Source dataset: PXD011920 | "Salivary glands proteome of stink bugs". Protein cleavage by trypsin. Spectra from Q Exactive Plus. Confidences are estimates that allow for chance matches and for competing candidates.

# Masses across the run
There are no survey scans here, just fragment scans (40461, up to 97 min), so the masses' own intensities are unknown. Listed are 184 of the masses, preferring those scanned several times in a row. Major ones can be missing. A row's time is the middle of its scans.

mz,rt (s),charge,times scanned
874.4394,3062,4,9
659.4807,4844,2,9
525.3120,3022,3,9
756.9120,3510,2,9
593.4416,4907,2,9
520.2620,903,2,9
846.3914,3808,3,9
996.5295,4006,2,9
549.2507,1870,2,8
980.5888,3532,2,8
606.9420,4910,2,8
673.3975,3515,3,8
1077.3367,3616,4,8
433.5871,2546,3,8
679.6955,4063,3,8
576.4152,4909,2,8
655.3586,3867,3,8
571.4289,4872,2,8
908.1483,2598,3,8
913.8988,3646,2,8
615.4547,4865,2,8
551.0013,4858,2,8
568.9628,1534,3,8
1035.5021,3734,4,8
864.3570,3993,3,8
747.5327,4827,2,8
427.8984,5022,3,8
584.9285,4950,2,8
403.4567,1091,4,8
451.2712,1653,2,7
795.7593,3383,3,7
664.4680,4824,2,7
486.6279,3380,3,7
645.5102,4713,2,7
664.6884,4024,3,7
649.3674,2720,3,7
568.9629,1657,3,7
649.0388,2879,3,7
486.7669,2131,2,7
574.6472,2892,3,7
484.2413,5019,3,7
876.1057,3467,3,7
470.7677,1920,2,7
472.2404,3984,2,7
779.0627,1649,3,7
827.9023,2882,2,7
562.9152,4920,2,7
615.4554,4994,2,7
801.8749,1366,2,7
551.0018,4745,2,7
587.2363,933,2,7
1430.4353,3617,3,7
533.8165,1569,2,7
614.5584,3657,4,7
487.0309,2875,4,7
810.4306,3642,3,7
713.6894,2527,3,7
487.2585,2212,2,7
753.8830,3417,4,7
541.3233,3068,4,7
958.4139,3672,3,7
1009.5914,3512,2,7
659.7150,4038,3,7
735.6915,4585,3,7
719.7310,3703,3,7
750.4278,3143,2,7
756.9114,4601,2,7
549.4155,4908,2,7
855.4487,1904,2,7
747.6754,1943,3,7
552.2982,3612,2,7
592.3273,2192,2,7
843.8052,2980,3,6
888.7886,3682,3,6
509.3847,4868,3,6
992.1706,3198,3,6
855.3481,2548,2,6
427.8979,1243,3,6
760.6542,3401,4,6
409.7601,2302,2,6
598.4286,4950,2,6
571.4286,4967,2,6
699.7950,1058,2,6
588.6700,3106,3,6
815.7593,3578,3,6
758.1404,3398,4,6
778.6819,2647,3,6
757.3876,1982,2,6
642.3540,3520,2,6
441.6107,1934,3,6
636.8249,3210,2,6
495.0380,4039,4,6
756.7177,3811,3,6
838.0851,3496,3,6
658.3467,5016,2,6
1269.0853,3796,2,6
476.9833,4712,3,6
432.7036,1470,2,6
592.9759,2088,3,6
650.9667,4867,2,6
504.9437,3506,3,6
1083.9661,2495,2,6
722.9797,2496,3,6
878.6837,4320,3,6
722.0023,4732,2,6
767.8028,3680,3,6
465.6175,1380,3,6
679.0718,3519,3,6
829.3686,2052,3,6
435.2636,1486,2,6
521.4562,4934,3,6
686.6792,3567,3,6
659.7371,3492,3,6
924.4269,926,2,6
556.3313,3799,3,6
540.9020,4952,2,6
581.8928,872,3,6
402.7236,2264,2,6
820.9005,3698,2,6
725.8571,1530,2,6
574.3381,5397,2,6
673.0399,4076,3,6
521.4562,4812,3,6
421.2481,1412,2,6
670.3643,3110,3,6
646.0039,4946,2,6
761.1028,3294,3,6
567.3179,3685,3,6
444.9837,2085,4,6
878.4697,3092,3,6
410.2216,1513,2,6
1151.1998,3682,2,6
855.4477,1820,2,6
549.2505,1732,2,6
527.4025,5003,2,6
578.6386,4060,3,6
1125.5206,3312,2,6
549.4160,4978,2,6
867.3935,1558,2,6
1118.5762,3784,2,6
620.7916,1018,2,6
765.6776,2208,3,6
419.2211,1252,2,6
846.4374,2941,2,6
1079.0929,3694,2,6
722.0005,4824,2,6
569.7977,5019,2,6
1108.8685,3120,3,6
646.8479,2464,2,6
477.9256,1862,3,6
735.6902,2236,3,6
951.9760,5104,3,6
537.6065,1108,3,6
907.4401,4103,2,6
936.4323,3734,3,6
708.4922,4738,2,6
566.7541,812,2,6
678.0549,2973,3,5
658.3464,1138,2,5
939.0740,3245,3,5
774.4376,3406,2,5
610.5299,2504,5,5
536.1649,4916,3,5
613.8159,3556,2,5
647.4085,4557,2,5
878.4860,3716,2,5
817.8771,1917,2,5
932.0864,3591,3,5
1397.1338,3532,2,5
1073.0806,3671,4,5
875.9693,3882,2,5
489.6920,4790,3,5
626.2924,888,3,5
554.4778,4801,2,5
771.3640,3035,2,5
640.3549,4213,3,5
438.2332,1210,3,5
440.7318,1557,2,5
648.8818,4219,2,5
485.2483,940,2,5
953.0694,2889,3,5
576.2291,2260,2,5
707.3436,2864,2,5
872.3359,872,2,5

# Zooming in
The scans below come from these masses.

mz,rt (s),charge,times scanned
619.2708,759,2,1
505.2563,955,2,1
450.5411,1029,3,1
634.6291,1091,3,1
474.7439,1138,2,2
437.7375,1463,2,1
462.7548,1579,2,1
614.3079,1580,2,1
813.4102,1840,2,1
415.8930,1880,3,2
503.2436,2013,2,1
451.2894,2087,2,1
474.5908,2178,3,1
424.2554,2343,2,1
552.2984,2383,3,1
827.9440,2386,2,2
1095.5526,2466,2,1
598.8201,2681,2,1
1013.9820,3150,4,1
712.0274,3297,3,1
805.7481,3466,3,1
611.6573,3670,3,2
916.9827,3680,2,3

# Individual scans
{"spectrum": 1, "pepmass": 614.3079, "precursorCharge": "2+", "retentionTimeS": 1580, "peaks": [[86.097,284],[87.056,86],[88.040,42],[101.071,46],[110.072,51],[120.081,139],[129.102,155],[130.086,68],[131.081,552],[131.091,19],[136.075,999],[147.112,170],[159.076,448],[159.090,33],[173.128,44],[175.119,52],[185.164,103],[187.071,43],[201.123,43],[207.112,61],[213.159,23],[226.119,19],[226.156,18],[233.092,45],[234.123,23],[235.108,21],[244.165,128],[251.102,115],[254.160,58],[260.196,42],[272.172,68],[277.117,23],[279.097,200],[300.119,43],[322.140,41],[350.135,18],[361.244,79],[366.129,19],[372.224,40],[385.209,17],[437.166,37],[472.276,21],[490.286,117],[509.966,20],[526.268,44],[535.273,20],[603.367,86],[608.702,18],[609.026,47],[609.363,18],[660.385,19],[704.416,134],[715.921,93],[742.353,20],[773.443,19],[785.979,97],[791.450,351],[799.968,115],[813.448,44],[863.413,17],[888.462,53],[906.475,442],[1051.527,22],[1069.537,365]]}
Suggested sequence: SAYDSTIETLK
Certainty: secure
Other possibilities: none
Labelled peaks: immonium L/I = 86.097 | immonium D = 88.040 | y1-H2O = 129.102 | y1-NH3 = 130.086 | a2 = 131.081 | y1-NH3 isotope = 131.091 | immonium Y = 136.075 | y1 = 147.112 | b2 = 159.076 | internal AY-CO = 207.112 | internal AY = 235.108 | internal YD-CO = 251.102 | y2 = 260.196 | internal YD = 279.097 | b3 = 322.140 | internal AYD = 350.135 | y3 = 361.244 | internal YDS = 366.129 | b4 = 437.166 | y4-H2O = 472.276 | y4 = 490.286 | y9-H2O++ = 526.268 | y9++ = 535.273 | y5 = 603.367 | y6 = 704.416 | y7-H2O = 773.443 | y7 = 791.450 | y8-H2O = 888.462 | y8 = 906.475 | y9-H2O = 1051.527 | y9 = 1069.537

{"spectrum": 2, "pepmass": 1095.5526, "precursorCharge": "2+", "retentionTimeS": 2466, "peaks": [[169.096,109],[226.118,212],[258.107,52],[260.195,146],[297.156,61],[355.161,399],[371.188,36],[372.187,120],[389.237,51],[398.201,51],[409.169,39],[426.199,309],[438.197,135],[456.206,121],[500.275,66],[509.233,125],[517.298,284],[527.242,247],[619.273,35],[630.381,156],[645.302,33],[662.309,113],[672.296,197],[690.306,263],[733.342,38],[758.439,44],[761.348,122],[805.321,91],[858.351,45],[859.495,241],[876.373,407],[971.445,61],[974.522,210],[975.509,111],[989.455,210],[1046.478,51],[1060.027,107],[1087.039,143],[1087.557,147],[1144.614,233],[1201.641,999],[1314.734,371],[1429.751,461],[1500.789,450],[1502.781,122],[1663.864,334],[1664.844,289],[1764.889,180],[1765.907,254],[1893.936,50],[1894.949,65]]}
Suggested sequence: APQETYADIGGLDTQIQEIK
Certainty: secure
Other possibilities: none
Labelled peaks: b2 = 169.096 | internal PQ = 226.118 | internal QE = 258.107 | y2 = 260.195 | b3 = 297.156 | internal PQE = 355.161 | y3 = 389.237 | a4 = 398.201 | b4-NH3 = 409.169 | b4 = 426.199 | internal PQET = 456.206 | y4-NH3 = 500.275 | b5-H2O = 509.233 | y4 = 517.298 | b5 = 527.242 | internal PQETY = 619.273 | y5 = 630.381 | a6 = 662.309 | b6-H2O = 672.296 | b6 = 690.306 | y6 = 758.439 | b7 = 761.348 | b8-H2O = 858.351 | y7 = 859.495 | b8 = 876.373 | b9-H2O = 971.445 | y8 = 974.522 | b9 = 989.455 | b10 = 1046.478 | y19++ = 1060.027 | precursor-NH3++ = 1087.039 | y10 = 1144.614 | y11 = 1201.641 | y12 = 1314.734 | y13 = 1429.751 | y14 = 1500.789 | y15 = 1663.864 | y16 = 1764.889 | y16 isotope = 1765.907 | y17 = 1893.936 | y17 isotope = 1894.949

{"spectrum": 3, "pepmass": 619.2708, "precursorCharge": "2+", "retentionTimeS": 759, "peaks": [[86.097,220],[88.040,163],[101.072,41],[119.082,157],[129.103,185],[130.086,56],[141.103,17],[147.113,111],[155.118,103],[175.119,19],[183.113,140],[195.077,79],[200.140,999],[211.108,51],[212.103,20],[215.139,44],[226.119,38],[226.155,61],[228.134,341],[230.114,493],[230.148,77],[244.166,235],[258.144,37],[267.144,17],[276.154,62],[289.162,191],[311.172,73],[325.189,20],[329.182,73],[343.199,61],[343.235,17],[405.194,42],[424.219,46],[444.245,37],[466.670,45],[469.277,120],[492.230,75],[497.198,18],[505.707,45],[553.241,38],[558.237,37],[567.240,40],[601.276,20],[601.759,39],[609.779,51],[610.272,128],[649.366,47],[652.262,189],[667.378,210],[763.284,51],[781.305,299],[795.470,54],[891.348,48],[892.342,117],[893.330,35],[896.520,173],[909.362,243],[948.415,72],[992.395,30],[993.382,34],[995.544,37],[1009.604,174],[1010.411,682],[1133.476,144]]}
Suggested sequence: NLTQEC[Carbamidomethyl]SEEK
Certainty: secure
Other possibilities: none
Labelled peaks: immonium L/I = 86.097 | immonium Q = 101.072 | y1-H2O = 129.103 | y1-NH3 = 130.086 | y1 = 147.113 | a2 = 200.140 | b2-NH3 = 211.108 | internal TQ-H2O = 212.103 | internal LT = 215.139 | b2 = 228.134 | internal TQ = 230.114 | y2-H2O = 258.144 | y2 = 276.154 | b3-H2O = 311.172 | internal LTQ-H2O = 325.189 | b3 = 329.182 | internal LTQ = 343.199 | y3 = 405.194 | y4 = 492.230 | y8-NH3++ = 497.198 | y8++ = 505.707 | y9-H2O++ = 553.241 | precursor-H2O++ = 610.272 | y5 = 652.262 | y6 = 781.305 | y7-H2O = 891.348 | y7-NH3 = 892.342 | y7 = 909.362 | y8-H2O = 992.395 | y8-NH3 = 993.382 | y8 = 1010.411

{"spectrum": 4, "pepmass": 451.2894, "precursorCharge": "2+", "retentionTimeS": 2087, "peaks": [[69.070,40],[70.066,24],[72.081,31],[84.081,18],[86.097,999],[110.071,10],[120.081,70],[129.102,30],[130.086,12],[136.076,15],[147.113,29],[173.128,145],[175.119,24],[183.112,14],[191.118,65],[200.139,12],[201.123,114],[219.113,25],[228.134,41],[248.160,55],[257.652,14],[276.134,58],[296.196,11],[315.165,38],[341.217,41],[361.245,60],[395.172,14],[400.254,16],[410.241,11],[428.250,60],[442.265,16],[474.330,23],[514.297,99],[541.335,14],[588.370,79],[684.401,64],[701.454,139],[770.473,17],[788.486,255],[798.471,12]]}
Suggested sequence: ISINIITK
Certainty: secure
Other possibilities: none
Labelled peaks: immonium K-NH3 = 84.081 | immonium L/I = 86.097 | y1-H2O = 129.102 | y1-NH3 = 130.086 | y1 = 147.113 | a2 = 173.128 | b2-H2O = 183.112 | internal IN-CO = 200.139 | b2 = 201.123 | internal IN = 228.134 | y2 = 248.160 | b3-H2O = 296.196 | internal SIN = 315.165 | internal INI = 341.217 | y3 = 361.245 | a4 = 400.254 | b4-H2O = 410.241 | b4 = 428.250 | internal NIIT = 442.265 | y4 = 474.330 | b5 = 541.335 | y5 = 588.370 | y6 = 701.454 | y7-H2O = 770.473 | y7 = 788.486

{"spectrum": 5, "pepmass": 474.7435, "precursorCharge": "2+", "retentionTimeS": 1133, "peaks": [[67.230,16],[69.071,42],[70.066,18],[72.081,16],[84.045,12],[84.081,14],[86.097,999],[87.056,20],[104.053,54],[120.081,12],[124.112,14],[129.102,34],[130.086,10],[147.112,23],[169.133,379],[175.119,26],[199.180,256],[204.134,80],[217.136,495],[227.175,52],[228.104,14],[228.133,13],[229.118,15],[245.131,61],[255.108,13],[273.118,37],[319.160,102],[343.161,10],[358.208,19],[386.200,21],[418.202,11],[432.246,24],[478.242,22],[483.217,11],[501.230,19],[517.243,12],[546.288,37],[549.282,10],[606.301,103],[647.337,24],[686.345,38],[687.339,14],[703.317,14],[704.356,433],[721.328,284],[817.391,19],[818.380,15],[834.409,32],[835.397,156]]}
Suggested sequence: IMGTNIDGK
Certainty: secure
Other possibilities: none
Labelled peaks: immonium K-NH3 = 84.081 | immonium L/I = 86.097 | immonium N = 87.056 | immonium M = 104.053 | y1-H2O = 129.102 | y1-NH3 = 130.086 | y1 = 147.112 | y2 = 204.134 | a2 = 217.136 | internal NI = 228.133 | internal ID = 229.118 | b2 = 245.131 | internal GTN-H2O = 255.108 | internal GTN = 273.118 | y3 = 319.160 | internal NID = 343.161 | internal GTNI = 386.200 | y8++ = 418.202 | y4 = 432.246 | b5 = 517.243 | y5 = 546.288 | y6 = 647.337 | y7-H2O = 686.345 | y7 = 704.356 | y8-H2O = 817.391 | y8 = 835.397

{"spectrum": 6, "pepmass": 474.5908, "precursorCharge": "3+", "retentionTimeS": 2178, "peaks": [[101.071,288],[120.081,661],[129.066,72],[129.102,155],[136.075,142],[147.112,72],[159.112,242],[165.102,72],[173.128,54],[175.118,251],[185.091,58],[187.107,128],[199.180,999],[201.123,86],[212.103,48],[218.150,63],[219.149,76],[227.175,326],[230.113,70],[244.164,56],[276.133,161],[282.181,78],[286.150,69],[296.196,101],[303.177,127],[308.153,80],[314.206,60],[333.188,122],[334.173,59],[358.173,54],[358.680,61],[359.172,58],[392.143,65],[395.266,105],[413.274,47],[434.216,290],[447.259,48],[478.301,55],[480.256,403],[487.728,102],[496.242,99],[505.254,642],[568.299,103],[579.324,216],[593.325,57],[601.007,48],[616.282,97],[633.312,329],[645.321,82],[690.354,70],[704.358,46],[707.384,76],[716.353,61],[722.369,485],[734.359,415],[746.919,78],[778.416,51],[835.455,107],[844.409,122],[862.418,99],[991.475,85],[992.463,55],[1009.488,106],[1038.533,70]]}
Suggested sequence: ILSVFQTQAMQR
Certainty: secure
Other possibilities: none
Labelled peaks: immonium Q = 101.071 | immonium F = 120.081 | internal SV-CO = 159.112 | internal LS-CO = 173.128 | y1 = 175.118 | internal SV = 187.107 | a2 = 199.180 | internal LS = 201.123 | internal QT-H2O = 212.103 | b2 = 227.175 | internal QT = 230.113 | internal FQ = 276.133 | y2-NH3 = 286.150 | b3-H2O = 296.196 | y2 = 303.177 | b3 = 314.206 | internal SVF = 334.173 | internal QTQ = 358.173 | y6-H2O++ = 358.680 | y6-NH3++ = 359.172 | b4-H2O = 395.266 | b4 = 413.274 | y3 = 434.216 | internal LSVF = 447.259 | y8-H2O++ = 496.242 | y4 = 505.254 | y5-NH3 = 616.282 | y5 = 633.312 | y6-H2O = 716.353 | y6 = 734.359 | y7-H2O = 844.409 | y7 = 862.418 | y8-H2O = 991.475 | y8-NH3 = 992.463 | y8 = 1009.488

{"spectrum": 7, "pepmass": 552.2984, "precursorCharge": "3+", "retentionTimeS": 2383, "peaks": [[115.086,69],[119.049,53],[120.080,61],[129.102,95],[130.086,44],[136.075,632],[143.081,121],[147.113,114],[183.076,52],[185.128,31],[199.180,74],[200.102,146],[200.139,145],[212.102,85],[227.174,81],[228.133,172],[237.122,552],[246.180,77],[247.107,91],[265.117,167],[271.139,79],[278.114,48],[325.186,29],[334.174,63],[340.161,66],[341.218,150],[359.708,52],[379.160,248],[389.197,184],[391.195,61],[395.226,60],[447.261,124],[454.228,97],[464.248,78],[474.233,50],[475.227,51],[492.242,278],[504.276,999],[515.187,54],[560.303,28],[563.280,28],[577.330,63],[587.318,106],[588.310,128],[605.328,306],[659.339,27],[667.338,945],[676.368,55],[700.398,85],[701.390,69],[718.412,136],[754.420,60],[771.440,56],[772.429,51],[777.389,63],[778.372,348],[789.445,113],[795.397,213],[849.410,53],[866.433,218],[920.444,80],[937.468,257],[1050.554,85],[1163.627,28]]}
Suggested sequence: TYNILIAAQYGGGSVK
Certainty: secure
Other possibilities: none
Labelled peaks: internal AA-CO = 115.086 | y1-H2O = 129.102 | y1-NH3 = 130.086 | immonium Y = 136.075 | internal AA = 143.081 | y1 = 147.113 | internal IA = 185.128 | internal IL-CO = 199.180 | internal AQ = 200.102 | internal NI-CO = 200.139 | internal IL = 227.174 | internal NI = 228.133 | a2 = 237.122 | y2 = 246.180 | b2-H2O = 247.107 | b2 = 265.117 | internal AAQ = 271.139 | internal YN = 278.114 | y7++ = 334.174 | internal NIL = 341.218 | b3 = 379.160 | y8-H2O++ = 389.197 | internal YNI = 391.195 | a4 = 464.248 | b4-H2O = 474.233 | b4 = 492.242 | y6 = 504.276 | a5 = 577.330 | b5-H2O = 587.318 | b5 = 605.328 | y7 = 667.338 | b6-H2O = 700.398 | b6-NH3 = 701.390 | b6 = 718.412 | b7-H2O = 771.440 | b7-NH3 = 772.429 | y8-H2O = 777.389 | y8-NH3 = 778.372 | b7 = 789.445 | y8 = 795.397 | y9-NH3 = 849.410 | y9 = 866.433 | y10-NH3 = 920.444 | y10 = 937.468 | y11 = 1050.554 | y12 = 1163.627

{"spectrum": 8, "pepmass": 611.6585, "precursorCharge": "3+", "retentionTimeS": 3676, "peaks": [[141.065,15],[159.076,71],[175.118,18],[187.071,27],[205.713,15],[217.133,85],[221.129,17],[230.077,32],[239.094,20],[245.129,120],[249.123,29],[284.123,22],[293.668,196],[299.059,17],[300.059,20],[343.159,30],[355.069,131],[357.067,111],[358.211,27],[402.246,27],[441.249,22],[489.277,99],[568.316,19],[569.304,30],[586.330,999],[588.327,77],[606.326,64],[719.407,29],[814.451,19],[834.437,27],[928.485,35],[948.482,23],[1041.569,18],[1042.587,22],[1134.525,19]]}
Suggested sequence: GEPFITFIDNLPSLNR
Certainty: secure
Other possibilities: none
Labelled peaks: a2 = 159.076 | y1 = 175.118 | b2 = 187.071 | internal PF-CO = 217.133 | internal TF-CO = 221.129 | internal DN = 230.077 | internal PF = 245.129 | internal TF = 249.123 | b3 = 284.123 | y5++ = 293.668 | internal IDN = 343.159 | internal PFI = 358.211 | y3 = 402.246 | y4 = 489.277 | y5-H2O = 568.316 | y5-NH3 = 569.304 | y5 = 586.330 | internal PFITF = 606.326 | internal PFITFI = 719.407 | y8 = 928.485 | y9 = 1041.569

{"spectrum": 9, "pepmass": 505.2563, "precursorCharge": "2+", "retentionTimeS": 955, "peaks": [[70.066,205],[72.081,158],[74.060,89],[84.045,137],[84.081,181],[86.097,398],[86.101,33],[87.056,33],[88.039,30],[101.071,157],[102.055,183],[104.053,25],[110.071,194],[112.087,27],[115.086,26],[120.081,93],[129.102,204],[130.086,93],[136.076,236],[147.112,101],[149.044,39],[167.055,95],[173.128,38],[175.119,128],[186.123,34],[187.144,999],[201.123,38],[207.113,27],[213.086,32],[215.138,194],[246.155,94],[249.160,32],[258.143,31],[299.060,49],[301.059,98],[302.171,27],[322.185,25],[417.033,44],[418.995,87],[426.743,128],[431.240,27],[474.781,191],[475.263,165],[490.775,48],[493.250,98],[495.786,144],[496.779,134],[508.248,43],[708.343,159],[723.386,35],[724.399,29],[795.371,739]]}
Suggested sequence: TLSSQGNFR
Certainty: uncertain
Other possibilities: none
Labelled peaks: a1 = 74.060 | immonium Q-NH3 = 84.045 | immonium L/I = 86.097 | immonium N = 87.056 | immonium Q = 101.071 | immonium R-NH3 = 112.087 | immonium F = 120.081 | internal LS-CO = 173.128 | y1 = 175.119 | a2 = 187.144 | internal LS = 201.123 | b2 = 215.138 | b3 = 302.171 | y2 = 322.185 | y4 = 493.250 | y6 = 708.343 | y7 = 795.371

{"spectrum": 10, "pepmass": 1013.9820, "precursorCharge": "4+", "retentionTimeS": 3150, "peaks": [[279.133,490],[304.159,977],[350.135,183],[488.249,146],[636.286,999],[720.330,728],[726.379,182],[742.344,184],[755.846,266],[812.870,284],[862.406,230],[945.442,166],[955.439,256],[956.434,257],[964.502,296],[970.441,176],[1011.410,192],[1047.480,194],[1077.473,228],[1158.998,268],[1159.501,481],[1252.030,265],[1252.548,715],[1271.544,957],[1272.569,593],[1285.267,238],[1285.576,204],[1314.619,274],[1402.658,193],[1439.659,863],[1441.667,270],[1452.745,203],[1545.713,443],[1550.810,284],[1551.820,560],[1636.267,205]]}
Suggested sequence: ISVDDALLHPYINVWYDEGEVNAPAPGPYDHSVDER
Certainty: probable
Other possibilities: none
Labelled peaks: y2 = 304.159 | internal PYIN = 488.249 | y11++ = 636.286 | y13++ = 720.330 | b13++ = 726.379 | y6 = 742.344 | y14++ = 755.846 | y15++ = 812.870 | y16++ = 862.406 | y18++ = 955.439 | b9 = 964.502 | y20++ = 1077.473 | y21++ = 1158.998 | y21++ isotope = 1159.501 | y22++ = 1252.030 | y11 = 1271.544 | y13 = 1439.659 | b14 = 1550.810

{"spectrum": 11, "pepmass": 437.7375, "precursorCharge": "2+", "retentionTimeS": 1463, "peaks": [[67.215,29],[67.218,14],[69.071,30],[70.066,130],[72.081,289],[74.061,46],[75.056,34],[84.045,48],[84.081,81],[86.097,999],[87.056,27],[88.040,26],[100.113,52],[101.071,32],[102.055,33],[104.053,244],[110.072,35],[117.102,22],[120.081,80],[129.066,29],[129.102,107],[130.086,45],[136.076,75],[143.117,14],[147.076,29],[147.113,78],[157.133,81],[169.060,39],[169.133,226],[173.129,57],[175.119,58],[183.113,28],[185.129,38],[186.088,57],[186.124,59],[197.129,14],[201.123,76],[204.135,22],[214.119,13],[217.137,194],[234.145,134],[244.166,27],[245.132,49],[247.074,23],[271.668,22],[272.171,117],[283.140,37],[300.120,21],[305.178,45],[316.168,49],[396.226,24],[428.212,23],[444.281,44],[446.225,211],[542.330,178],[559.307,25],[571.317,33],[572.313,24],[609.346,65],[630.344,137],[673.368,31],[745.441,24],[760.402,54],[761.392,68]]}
Suggested sequence: LMALPDSK
Certainty: probable
Other possibilities: none
Labelled peaks: immonium P = 70.066 | immonium K-NH3 = 84.081 | immonium L/I = 86.097 | immonium D = 88.040 | immonium M = 104.053 | y1-H2O = 129.102 | y1-NH3 = 130.086 | y1 = 147.113 | internal AL-CO = 157.133 | internal AL = 185.129 | a2 = 217.137 | y2 = 234.145 | b2 = 245.132 | internal PDS = 300.120 | b3 = 316.168 | y4-H2O = 428.212 | y4 = 446.225 | y5 = 559.307 | y6 = 630.344 | y7 = 761.392

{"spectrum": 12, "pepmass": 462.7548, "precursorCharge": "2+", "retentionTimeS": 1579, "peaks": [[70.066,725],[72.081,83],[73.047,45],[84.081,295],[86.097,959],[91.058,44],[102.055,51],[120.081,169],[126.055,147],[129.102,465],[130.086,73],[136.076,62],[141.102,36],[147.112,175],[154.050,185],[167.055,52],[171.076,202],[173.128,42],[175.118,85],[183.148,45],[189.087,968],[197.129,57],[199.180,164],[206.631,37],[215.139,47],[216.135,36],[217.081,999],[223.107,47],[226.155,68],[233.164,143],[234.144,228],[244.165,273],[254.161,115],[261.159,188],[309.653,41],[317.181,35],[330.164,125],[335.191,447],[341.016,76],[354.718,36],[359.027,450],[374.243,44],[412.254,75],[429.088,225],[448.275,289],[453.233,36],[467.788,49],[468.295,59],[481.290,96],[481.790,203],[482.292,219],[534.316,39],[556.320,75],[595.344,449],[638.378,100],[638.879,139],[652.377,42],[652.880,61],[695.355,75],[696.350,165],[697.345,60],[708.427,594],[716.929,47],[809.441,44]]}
Suggested sequence: unknown

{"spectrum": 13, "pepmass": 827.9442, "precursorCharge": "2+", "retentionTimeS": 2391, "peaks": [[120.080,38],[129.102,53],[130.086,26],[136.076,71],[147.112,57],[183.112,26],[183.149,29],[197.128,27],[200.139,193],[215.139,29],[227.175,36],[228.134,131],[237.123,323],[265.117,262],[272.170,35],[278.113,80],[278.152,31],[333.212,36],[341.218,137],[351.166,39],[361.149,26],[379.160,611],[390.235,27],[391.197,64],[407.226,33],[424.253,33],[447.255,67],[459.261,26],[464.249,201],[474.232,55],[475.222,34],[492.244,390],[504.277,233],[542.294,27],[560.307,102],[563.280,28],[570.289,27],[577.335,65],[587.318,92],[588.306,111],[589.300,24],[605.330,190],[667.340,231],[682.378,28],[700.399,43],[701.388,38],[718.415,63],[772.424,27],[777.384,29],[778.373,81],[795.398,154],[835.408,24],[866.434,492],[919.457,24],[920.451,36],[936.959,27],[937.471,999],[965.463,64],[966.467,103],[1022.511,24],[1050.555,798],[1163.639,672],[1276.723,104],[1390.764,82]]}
Same neutral mass as scan 7, at another charge and at about the same time. Recurring here: scan 7's y1, y6, y7, y8, y9, y10, y11 and y12.
Suggested sequence: TYNILIAAQYGGGSVK
Certainty: secure
Other possibilities: none
Labelled peaks: y1-H2O = 129.102 | y1-NH3 = 130.086 | immonium Y = 136.076 | y1 = 147.112 | internal NI-CO = 200.139 | internal IL = 227.175 | internal NI = 228.134 | a2 = 237.123 | b2 = 265.117 | internal YN = 278.113 | y3 = 333.212 | internal NIL = 341.218 | a3 = 351.166 | b3-H2O = 361.149 | b3 = 379.160 | y4 = 390.235 | internal YNI = 391.197 | y5 = 447.255 | a4 = 464.249 | b4-H2O = 474.232 | b4-NH3 = 475.222 | b4 = 492.244 | y6 = 504.277 | a5 = 577.335 | b5-H2O = 587.318 | b5-NH3 = 588.306 | b5 = 605.330 | y7 = 667.340 | b6-H2O = 700.399 | b6-NH3 = 701.388 | b6 = 718.415 | b7-NH3 = 772.424 | y8-H2O = 777.384 | y8-NH3 = 778.373 | y8 = 795.398 | y9 = 866.434 | y10-H2O = 919.457 | y10-NH3 = 920.451 | y10 = 937.471 | y11 = 1050.555 | y12 = 1163.639 | y13 = 1276.723 | y14 = 1390.764

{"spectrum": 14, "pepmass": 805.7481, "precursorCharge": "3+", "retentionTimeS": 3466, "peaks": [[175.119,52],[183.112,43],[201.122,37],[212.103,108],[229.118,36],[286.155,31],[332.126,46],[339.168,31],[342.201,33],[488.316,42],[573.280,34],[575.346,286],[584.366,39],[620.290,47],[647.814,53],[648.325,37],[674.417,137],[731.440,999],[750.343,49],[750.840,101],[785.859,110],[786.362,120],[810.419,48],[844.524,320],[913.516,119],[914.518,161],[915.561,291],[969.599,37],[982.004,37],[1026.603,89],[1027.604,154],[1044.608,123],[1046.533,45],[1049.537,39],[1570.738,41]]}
Suggested sequence: LDKSEKFDEFMEALGVSLVTR as its M+1 isotope
Certainty: secure
Other possibilities: none
Labelled peaks: y1 = 175.119 | a2 = 201.122 | b2 = 229.118 | internal MEA = 332.126 | y4 = 488.316 | b5 = 573.280 | y5 = 575.346 | b10++ = 620.290 | y6 = 674.417 | y7 = 731.440 | b12++ = 750.343 | b12++ isotope = 750.840 | b13++ = 785.859 | b13++ isotope = 786.362 | y8 = 844.524 | y9 = 915.561 | y10-H2O = 1026.603 | y10-H2O isotope = 1027.604 | y10 = 1044.608 | b13 = 1570.738

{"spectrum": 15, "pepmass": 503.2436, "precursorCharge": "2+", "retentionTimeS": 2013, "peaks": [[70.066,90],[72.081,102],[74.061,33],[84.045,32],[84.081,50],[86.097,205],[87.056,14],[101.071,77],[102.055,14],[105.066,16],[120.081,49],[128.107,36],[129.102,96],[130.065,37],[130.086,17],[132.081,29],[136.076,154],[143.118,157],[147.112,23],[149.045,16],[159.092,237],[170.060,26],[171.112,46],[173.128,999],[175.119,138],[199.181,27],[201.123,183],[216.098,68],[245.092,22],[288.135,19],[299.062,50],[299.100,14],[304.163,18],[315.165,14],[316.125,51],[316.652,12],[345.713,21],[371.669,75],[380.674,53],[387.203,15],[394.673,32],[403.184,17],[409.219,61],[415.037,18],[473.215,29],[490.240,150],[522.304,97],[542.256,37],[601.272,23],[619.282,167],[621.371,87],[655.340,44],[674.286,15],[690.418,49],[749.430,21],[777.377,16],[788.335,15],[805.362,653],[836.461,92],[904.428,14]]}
Suggested sequence: TVWEWER
Certainty: secure
Other possibilities: none
Labelled peaks: immonium V = 72.081 | a1 = 74.061 | immonium E-H2O = 84.045 | immonium E = 102.055 | immonium W = 159.092 | a2 = 173.128 | y1 = 175.119 | b2 = 201.123 | y2 = 304.163 | b3 = 387.203 | y5-NH3++ = 394.673 | y5++ = 403.184 | y3-NH3 = 473.215 | y3 = 490.240 | y4-H2O = 601.272 | y4 = 619.282 | y5-NH3 = 788.335 | y5 = 805.362 | y6 = 904.428

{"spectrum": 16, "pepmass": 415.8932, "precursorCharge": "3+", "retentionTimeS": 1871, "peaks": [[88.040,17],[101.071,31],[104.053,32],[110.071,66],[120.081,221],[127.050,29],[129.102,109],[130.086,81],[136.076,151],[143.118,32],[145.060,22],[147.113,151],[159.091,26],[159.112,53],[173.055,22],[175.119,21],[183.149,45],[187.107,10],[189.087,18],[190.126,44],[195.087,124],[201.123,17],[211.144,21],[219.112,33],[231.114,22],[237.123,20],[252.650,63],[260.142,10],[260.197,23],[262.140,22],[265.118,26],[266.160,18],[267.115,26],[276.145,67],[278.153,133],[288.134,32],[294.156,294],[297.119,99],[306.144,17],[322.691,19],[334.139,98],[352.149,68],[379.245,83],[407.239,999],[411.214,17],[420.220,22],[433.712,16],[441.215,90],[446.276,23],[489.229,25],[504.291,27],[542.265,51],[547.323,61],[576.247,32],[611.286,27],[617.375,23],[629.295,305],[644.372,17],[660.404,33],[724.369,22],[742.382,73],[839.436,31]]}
Suggested sequence: HGVIPLSTYMK
Certainty: secure
Other possibilities: none
Labelled peaks: immonium M = 104.053 | immonium H = 110.071 | y1-H2O = 129.102 | y1-NH3 = 130.086 | immonium Y = 136.076 | y1 = 147.113 | internal IP-CO = 183.149 | internal ST = 189.087 | b2 = 195.087 | internal LS = 201.123 | internal IP = 211.144 | internal TY-CO = 237.123 | b5++ = 252.650 | y2-H2O = 260.142 | internal TY = 265.118 | a3 = 266.160 | b3-H2O = 276.145 | y2 = 278.153 | b3 = 294.156 | y5-H2O++ = 306.144 | internal STY-H2O = 334.139 | internal STY = 352.149 | a4 = 379.245 | b4 = 407.239 | y7-H2O++ = 411.214 | y7++ = 420.220 | y3 = 441.215 | b5 = 504.291 | y4 = 542.265 | y5-H2O = 611.286 | b6 = 617.375 | y5 = 629.295 | y6-H2O = 724.369 | y6 = 742.382 | y7 = 839.436

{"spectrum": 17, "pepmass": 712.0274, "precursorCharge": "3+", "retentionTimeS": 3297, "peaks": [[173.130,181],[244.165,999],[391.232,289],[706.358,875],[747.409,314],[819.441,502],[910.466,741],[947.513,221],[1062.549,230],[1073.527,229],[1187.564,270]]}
Suggested sequence: KGMIFEIQNYYENIFPK
Certainty: secure
Other possibilities: none
Labelled peaks: y2 = 244.165 | y3 = 391.232 | b6 = 706.358 | y6 = 747.409 | b7 = 819.441 | y7 = 910.466 | y8 = 1073.527 | y9 = 1187.564

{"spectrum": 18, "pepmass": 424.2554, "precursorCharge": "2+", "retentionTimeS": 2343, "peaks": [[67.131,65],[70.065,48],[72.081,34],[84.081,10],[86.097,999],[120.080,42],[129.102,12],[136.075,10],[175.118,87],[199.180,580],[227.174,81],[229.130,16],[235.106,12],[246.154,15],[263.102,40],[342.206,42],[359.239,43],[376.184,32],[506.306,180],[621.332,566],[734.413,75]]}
Suggested sequence: LIDFLAR
Certainty: secure
Other possibilities: none
Labelled peaks: immonium L/I = 86.097 | immonium F = 120.080 | y1 = 175.118 | a2 = 199.180 | b2 = 227.174 | y2-NH3 = 229.130 | internal DF-CO = 235.106 | y2 = 246.154 | internal DF = 263.102 | y3 = 359.239 | internal IDF = 376.184 | y4 = 506.306 | y5 = 621.332 | y6 = 734.413

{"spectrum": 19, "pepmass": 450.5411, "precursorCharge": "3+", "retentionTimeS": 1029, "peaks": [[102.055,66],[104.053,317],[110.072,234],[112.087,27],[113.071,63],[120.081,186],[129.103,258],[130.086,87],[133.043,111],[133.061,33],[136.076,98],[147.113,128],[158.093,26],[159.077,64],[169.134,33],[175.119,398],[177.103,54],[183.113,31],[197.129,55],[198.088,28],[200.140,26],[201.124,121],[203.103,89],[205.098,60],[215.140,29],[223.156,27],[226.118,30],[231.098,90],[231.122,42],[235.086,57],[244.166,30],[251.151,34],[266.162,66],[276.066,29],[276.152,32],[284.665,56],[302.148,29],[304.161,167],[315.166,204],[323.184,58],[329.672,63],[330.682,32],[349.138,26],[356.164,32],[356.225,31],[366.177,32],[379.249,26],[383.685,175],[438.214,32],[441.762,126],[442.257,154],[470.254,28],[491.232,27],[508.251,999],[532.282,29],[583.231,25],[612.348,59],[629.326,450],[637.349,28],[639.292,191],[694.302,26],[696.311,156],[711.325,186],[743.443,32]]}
Suggested sequence: KHIDC[Carbamidomethyl]GMGFER
Certainty: secure
Other possibilities: none
Labelled peaks: immonium E = 102.055 | immonium M = 104.053 | immonium H = 110.072 | immonium R-NH3 = 112.087 | immonium F = 120.081 | immonium C(cam) = 133.043 | y1-NH3 = 158.093 | y1 = 175.119 | internal GF-CO = 177.103 | internal GF = 205.098 | internal HI-CO = 223.156 | y3++ = 226.118 | internal HI = 251.151 | b2 = 266.162 | internal DC[Carbamidomethyl] = 276.066 | y2 = 304.161 | b6++ = 356.164 | internal HID = 366.177 | b3 = 379.249 | y4 = 508.251 | y5 = 639.292 | b6-NH3 = 694.302 | y6 = 696.311 | b6 = 711.325

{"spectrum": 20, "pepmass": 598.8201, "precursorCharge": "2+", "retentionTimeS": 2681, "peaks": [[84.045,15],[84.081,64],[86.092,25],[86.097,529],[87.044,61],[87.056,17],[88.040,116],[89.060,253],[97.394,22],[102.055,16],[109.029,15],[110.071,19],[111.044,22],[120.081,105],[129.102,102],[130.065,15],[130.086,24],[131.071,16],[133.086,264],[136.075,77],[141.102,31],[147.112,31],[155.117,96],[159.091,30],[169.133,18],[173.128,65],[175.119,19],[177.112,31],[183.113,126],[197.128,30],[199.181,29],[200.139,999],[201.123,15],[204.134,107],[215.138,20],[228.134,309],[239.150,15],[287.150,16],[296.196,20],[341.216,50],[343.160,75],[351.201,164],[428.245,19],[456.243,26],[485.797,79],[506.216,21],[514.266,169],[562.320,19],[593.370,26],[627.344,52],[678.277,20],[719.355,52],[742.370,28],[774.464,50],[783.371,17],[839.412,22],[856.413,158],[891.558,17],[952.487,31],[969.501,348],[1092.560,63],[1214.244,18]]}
Suggested sequence: NILNDIYFGK
Certainty: secure
Other possibilities: none
Labelled peaks: immonium K-NH3 = 84.081 | immonium L/I = 86.097 | a1 = 87.056 | immonium D = 88.040 | immonium F = 120.081 | y1-H2O = 129.102 | y1-NH3 = 130.086 | immonium Y = 136.075 | y1 = 147.112 | a2 = 200.139 | y2 = 204.134 | b2 = 228.134 | b3 = 341.216 | internal LND = 343.160 | y3 = 351.201 | internal ILND = 456.243 | y4 = 514.266 | y5 = 627.344 | y6 = 742.370 | y7 = 856.413 | y8 = 969.501

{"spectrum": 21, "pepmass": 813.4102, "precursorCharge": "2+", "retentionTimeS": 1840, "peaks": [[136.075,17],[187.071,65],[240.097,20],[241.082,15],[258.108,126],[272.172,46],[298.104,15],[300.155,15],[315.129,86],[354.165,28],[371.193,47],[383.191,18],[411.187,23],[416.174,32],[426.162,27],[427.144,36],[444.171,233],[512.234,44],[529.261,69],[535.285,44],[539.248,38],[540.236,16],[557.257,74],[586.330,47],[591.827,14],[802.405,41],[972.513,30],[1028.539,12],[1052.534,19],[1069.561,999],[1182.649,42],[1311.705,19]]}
Suggested sequence: GEQEIPGLTDNTVPR
Certainty: secure
Other possibilities: none
Labelled peaks: b2 = 187.071 | internal EQ-H2O = 240.097 | internal EQ = 258.108 | y2 = 272.172 | b3-NH3 = 298.104 | b3 = 315.129 | internal QEI = 371.193 | a4 = 416.174 | b4-H2O = 426.162 | b4-NH3 = 427.144 | b4 = 444.171 | a5 = 529.261 | y10++ = 535.285 | b5-H2O = 539.248 | b5 = 557.257 | y5 = 586.330 | y11++ = 591.827 | y7 = 802.405 | y9 = 972.513 | y10-NH3 = 1052.534 | y10 = 1069.561 | y11 = 1182.649

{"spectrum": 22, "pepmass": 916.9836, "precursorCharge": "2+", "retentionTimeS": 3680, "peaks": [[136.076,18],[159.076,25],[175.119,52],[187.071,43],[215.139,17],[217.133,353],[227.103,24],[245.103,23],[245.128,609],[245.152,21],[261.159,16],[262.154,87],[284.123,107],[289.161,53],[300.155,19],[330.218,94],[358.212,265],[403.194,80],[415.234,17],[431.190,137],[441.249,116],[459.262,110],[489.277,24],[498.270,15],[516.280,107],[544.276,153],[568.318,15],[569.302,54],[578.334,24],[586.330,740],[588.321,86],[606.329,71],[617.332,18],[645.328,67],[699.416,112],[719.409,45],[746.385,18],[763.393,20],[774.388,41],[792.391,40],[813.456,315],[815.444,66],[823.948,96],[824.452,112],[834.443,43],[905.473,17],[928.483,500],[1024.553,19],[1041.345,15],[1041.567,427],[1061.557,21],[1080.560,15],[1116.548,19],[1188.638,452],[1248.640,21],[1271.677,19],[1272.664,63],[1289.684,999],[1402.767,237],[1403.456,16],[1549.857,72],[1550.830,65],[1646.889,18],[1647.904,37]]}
Same neutral mass as scan 8, at another charge and at about the same time. Recurring here: scan 8's b2, b3, y1, y4, y5, y8 and y9.
Suggested sequence: GEPFITFIDNLPSLNR
Certainty: secure
Other possibilities: none
Labelled peaks: a2 = 159.076 | y1 = 175.119 | b2 = 187.071 | internal IT = 215.139 | internal PF-CO = 217.133 | internal EP = 227.103 | internal PF = 245.128 | internal FI = 261.159 | b3 = 284.123 | y2 = 289.161 | internal PFI = 358.212 | a4 = 403.194 | b4 = 431.190 | internal PFIT = 459.262 | y4 = 489.277 | a5 = 516.280 | b5 = 544.276 | y5-H2O = 568.318 | y5-NH3 = 569.302 | y5 = 586.330 | internal PFITF = 606.329 | a6 = 617.332 | b6 = 645.328 | y6 = 699.416 | internal PFITFI = 719.409 | b7-H2O = 774.388 | b7 = 792.391 | y7 = 813.456 | y14++ = 823.948 | y14++ isotope = 824.452 | b8 = 905.473 | y8 = 928.483 | y9 = 1041.567 | y10 = 1188.638 | y11-H2O = 1271.677 | y11-NH3 = 1272.664 | y11 = 1289.684 | y12 = 1402.767 | y14 = 1646.889

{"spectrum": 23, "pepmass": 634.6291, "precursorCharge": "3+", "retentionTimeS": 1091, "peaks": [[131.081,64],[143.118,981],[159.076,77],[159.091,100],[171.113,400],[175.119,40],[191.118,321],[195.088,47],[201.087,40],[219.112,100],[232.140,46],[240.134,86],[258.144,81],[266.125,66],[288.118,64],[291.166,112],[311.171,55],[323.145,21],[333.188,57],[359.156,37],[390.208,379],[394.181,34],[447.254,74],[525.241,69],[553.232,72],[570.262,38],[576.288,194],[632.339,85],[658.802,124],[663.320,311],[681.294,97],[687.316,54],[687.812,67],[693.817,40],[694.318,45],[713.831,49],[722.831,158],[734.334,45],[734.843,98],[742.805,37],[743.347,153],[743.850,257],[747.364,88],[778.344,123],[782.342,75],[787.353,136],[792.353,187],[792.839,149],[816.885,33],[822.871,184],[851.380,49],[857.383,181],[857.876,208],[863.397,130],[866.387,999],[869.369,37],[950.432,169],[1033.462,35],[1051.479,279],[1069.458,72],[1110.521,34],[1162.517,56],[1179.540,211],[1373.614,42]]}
Suggested sequence: AVSAEAGHQTSAESWGTGR
Certainty: secure
Other possibilities: none
Labelled peaks: internal SA-CO = 131.081 | a2 = 143.118 | internal SA = 159.076 | immonium W = 159.091 | b2 = 171.113 | y1 = 175.119 | internal GH = 195.088 | internal AE = 201.087 | y2 = 232.140 | b3-H2O = 240.134 | b3 = 258.144 | internal HQ = 266.125 | internal SAE = 288.118 | b4-H2O = 311.171 | internal GHQ = 323.145 | y3 = 333.188 | internal SAEA = 359.156 | y4 = 390.208 | internal AGHQ = 394.181 | y5 = 576.288 | y12++ = 658.802 | y6 = 663.320 | y13++ = 687.316 | y13++ isotope = 687.812 | y14-H2O++ = 713.831 | y14++ = 722.831 | y15-H2O++ = 778.344 | y15++ = 787.353 | y16++ = 822.871 | y17-H2O++ = 857.383 | y17-NH3++ = 857.876 | y8 = 863.397 | y17++ = 866.387 | y9 = 950.432 | y10-H2O = 1033.462 | y10 = 1051.479 | b12 = 1110.521 | y11-NH3 = 1162.517 | y11 = 1179.540 | y13 = 1373.614

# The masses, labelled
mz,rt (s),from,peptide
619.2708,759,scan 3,NLTQEC[Carbamidomethyl]SEEK
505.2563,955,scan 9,TLSSQGNFR (uncertain)
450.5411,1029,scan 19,KHIDC[Carbamidomethyl]GMGFER
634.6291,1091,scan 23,AVSAEAGHQTSAESWGTGR
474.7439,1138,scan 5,IMGTNIDGK
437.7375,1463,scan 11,LMALPDSK
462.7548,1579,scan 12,unassigned
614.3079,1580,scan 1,SAYDSTIETLK
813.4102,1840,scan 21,GEQEIPGLTDNTVPR
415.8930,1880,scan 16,HGVIPLSTYMK
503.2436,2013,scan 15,TVWEWER
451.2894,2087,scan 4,ISINIITK
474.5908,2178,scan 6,ILSVFQTQAMQR
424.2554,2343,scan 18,LIDFLAR
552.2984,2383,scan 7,TYNILIAAQYGGGSVK
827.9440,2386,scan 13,TYNILIAAQYGGGSVK
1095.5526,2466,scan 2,APQETYADIGGLDTQIQEIK
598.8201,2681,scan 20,NILNDIYFGK
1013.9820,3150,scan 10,ISVDDALLHPYINVWYDEGEVNAPAPGPYDHSVDER
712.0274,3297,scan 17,KGMIFEIQNYYENIFPK
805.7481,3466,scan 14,LDKSEKFDEFMEALGVSLVTR as its M+1 isotope
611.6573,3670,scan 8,GEPFITFIDNLPSLNR
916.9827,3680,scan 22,GEPFITFIDNLPSLNR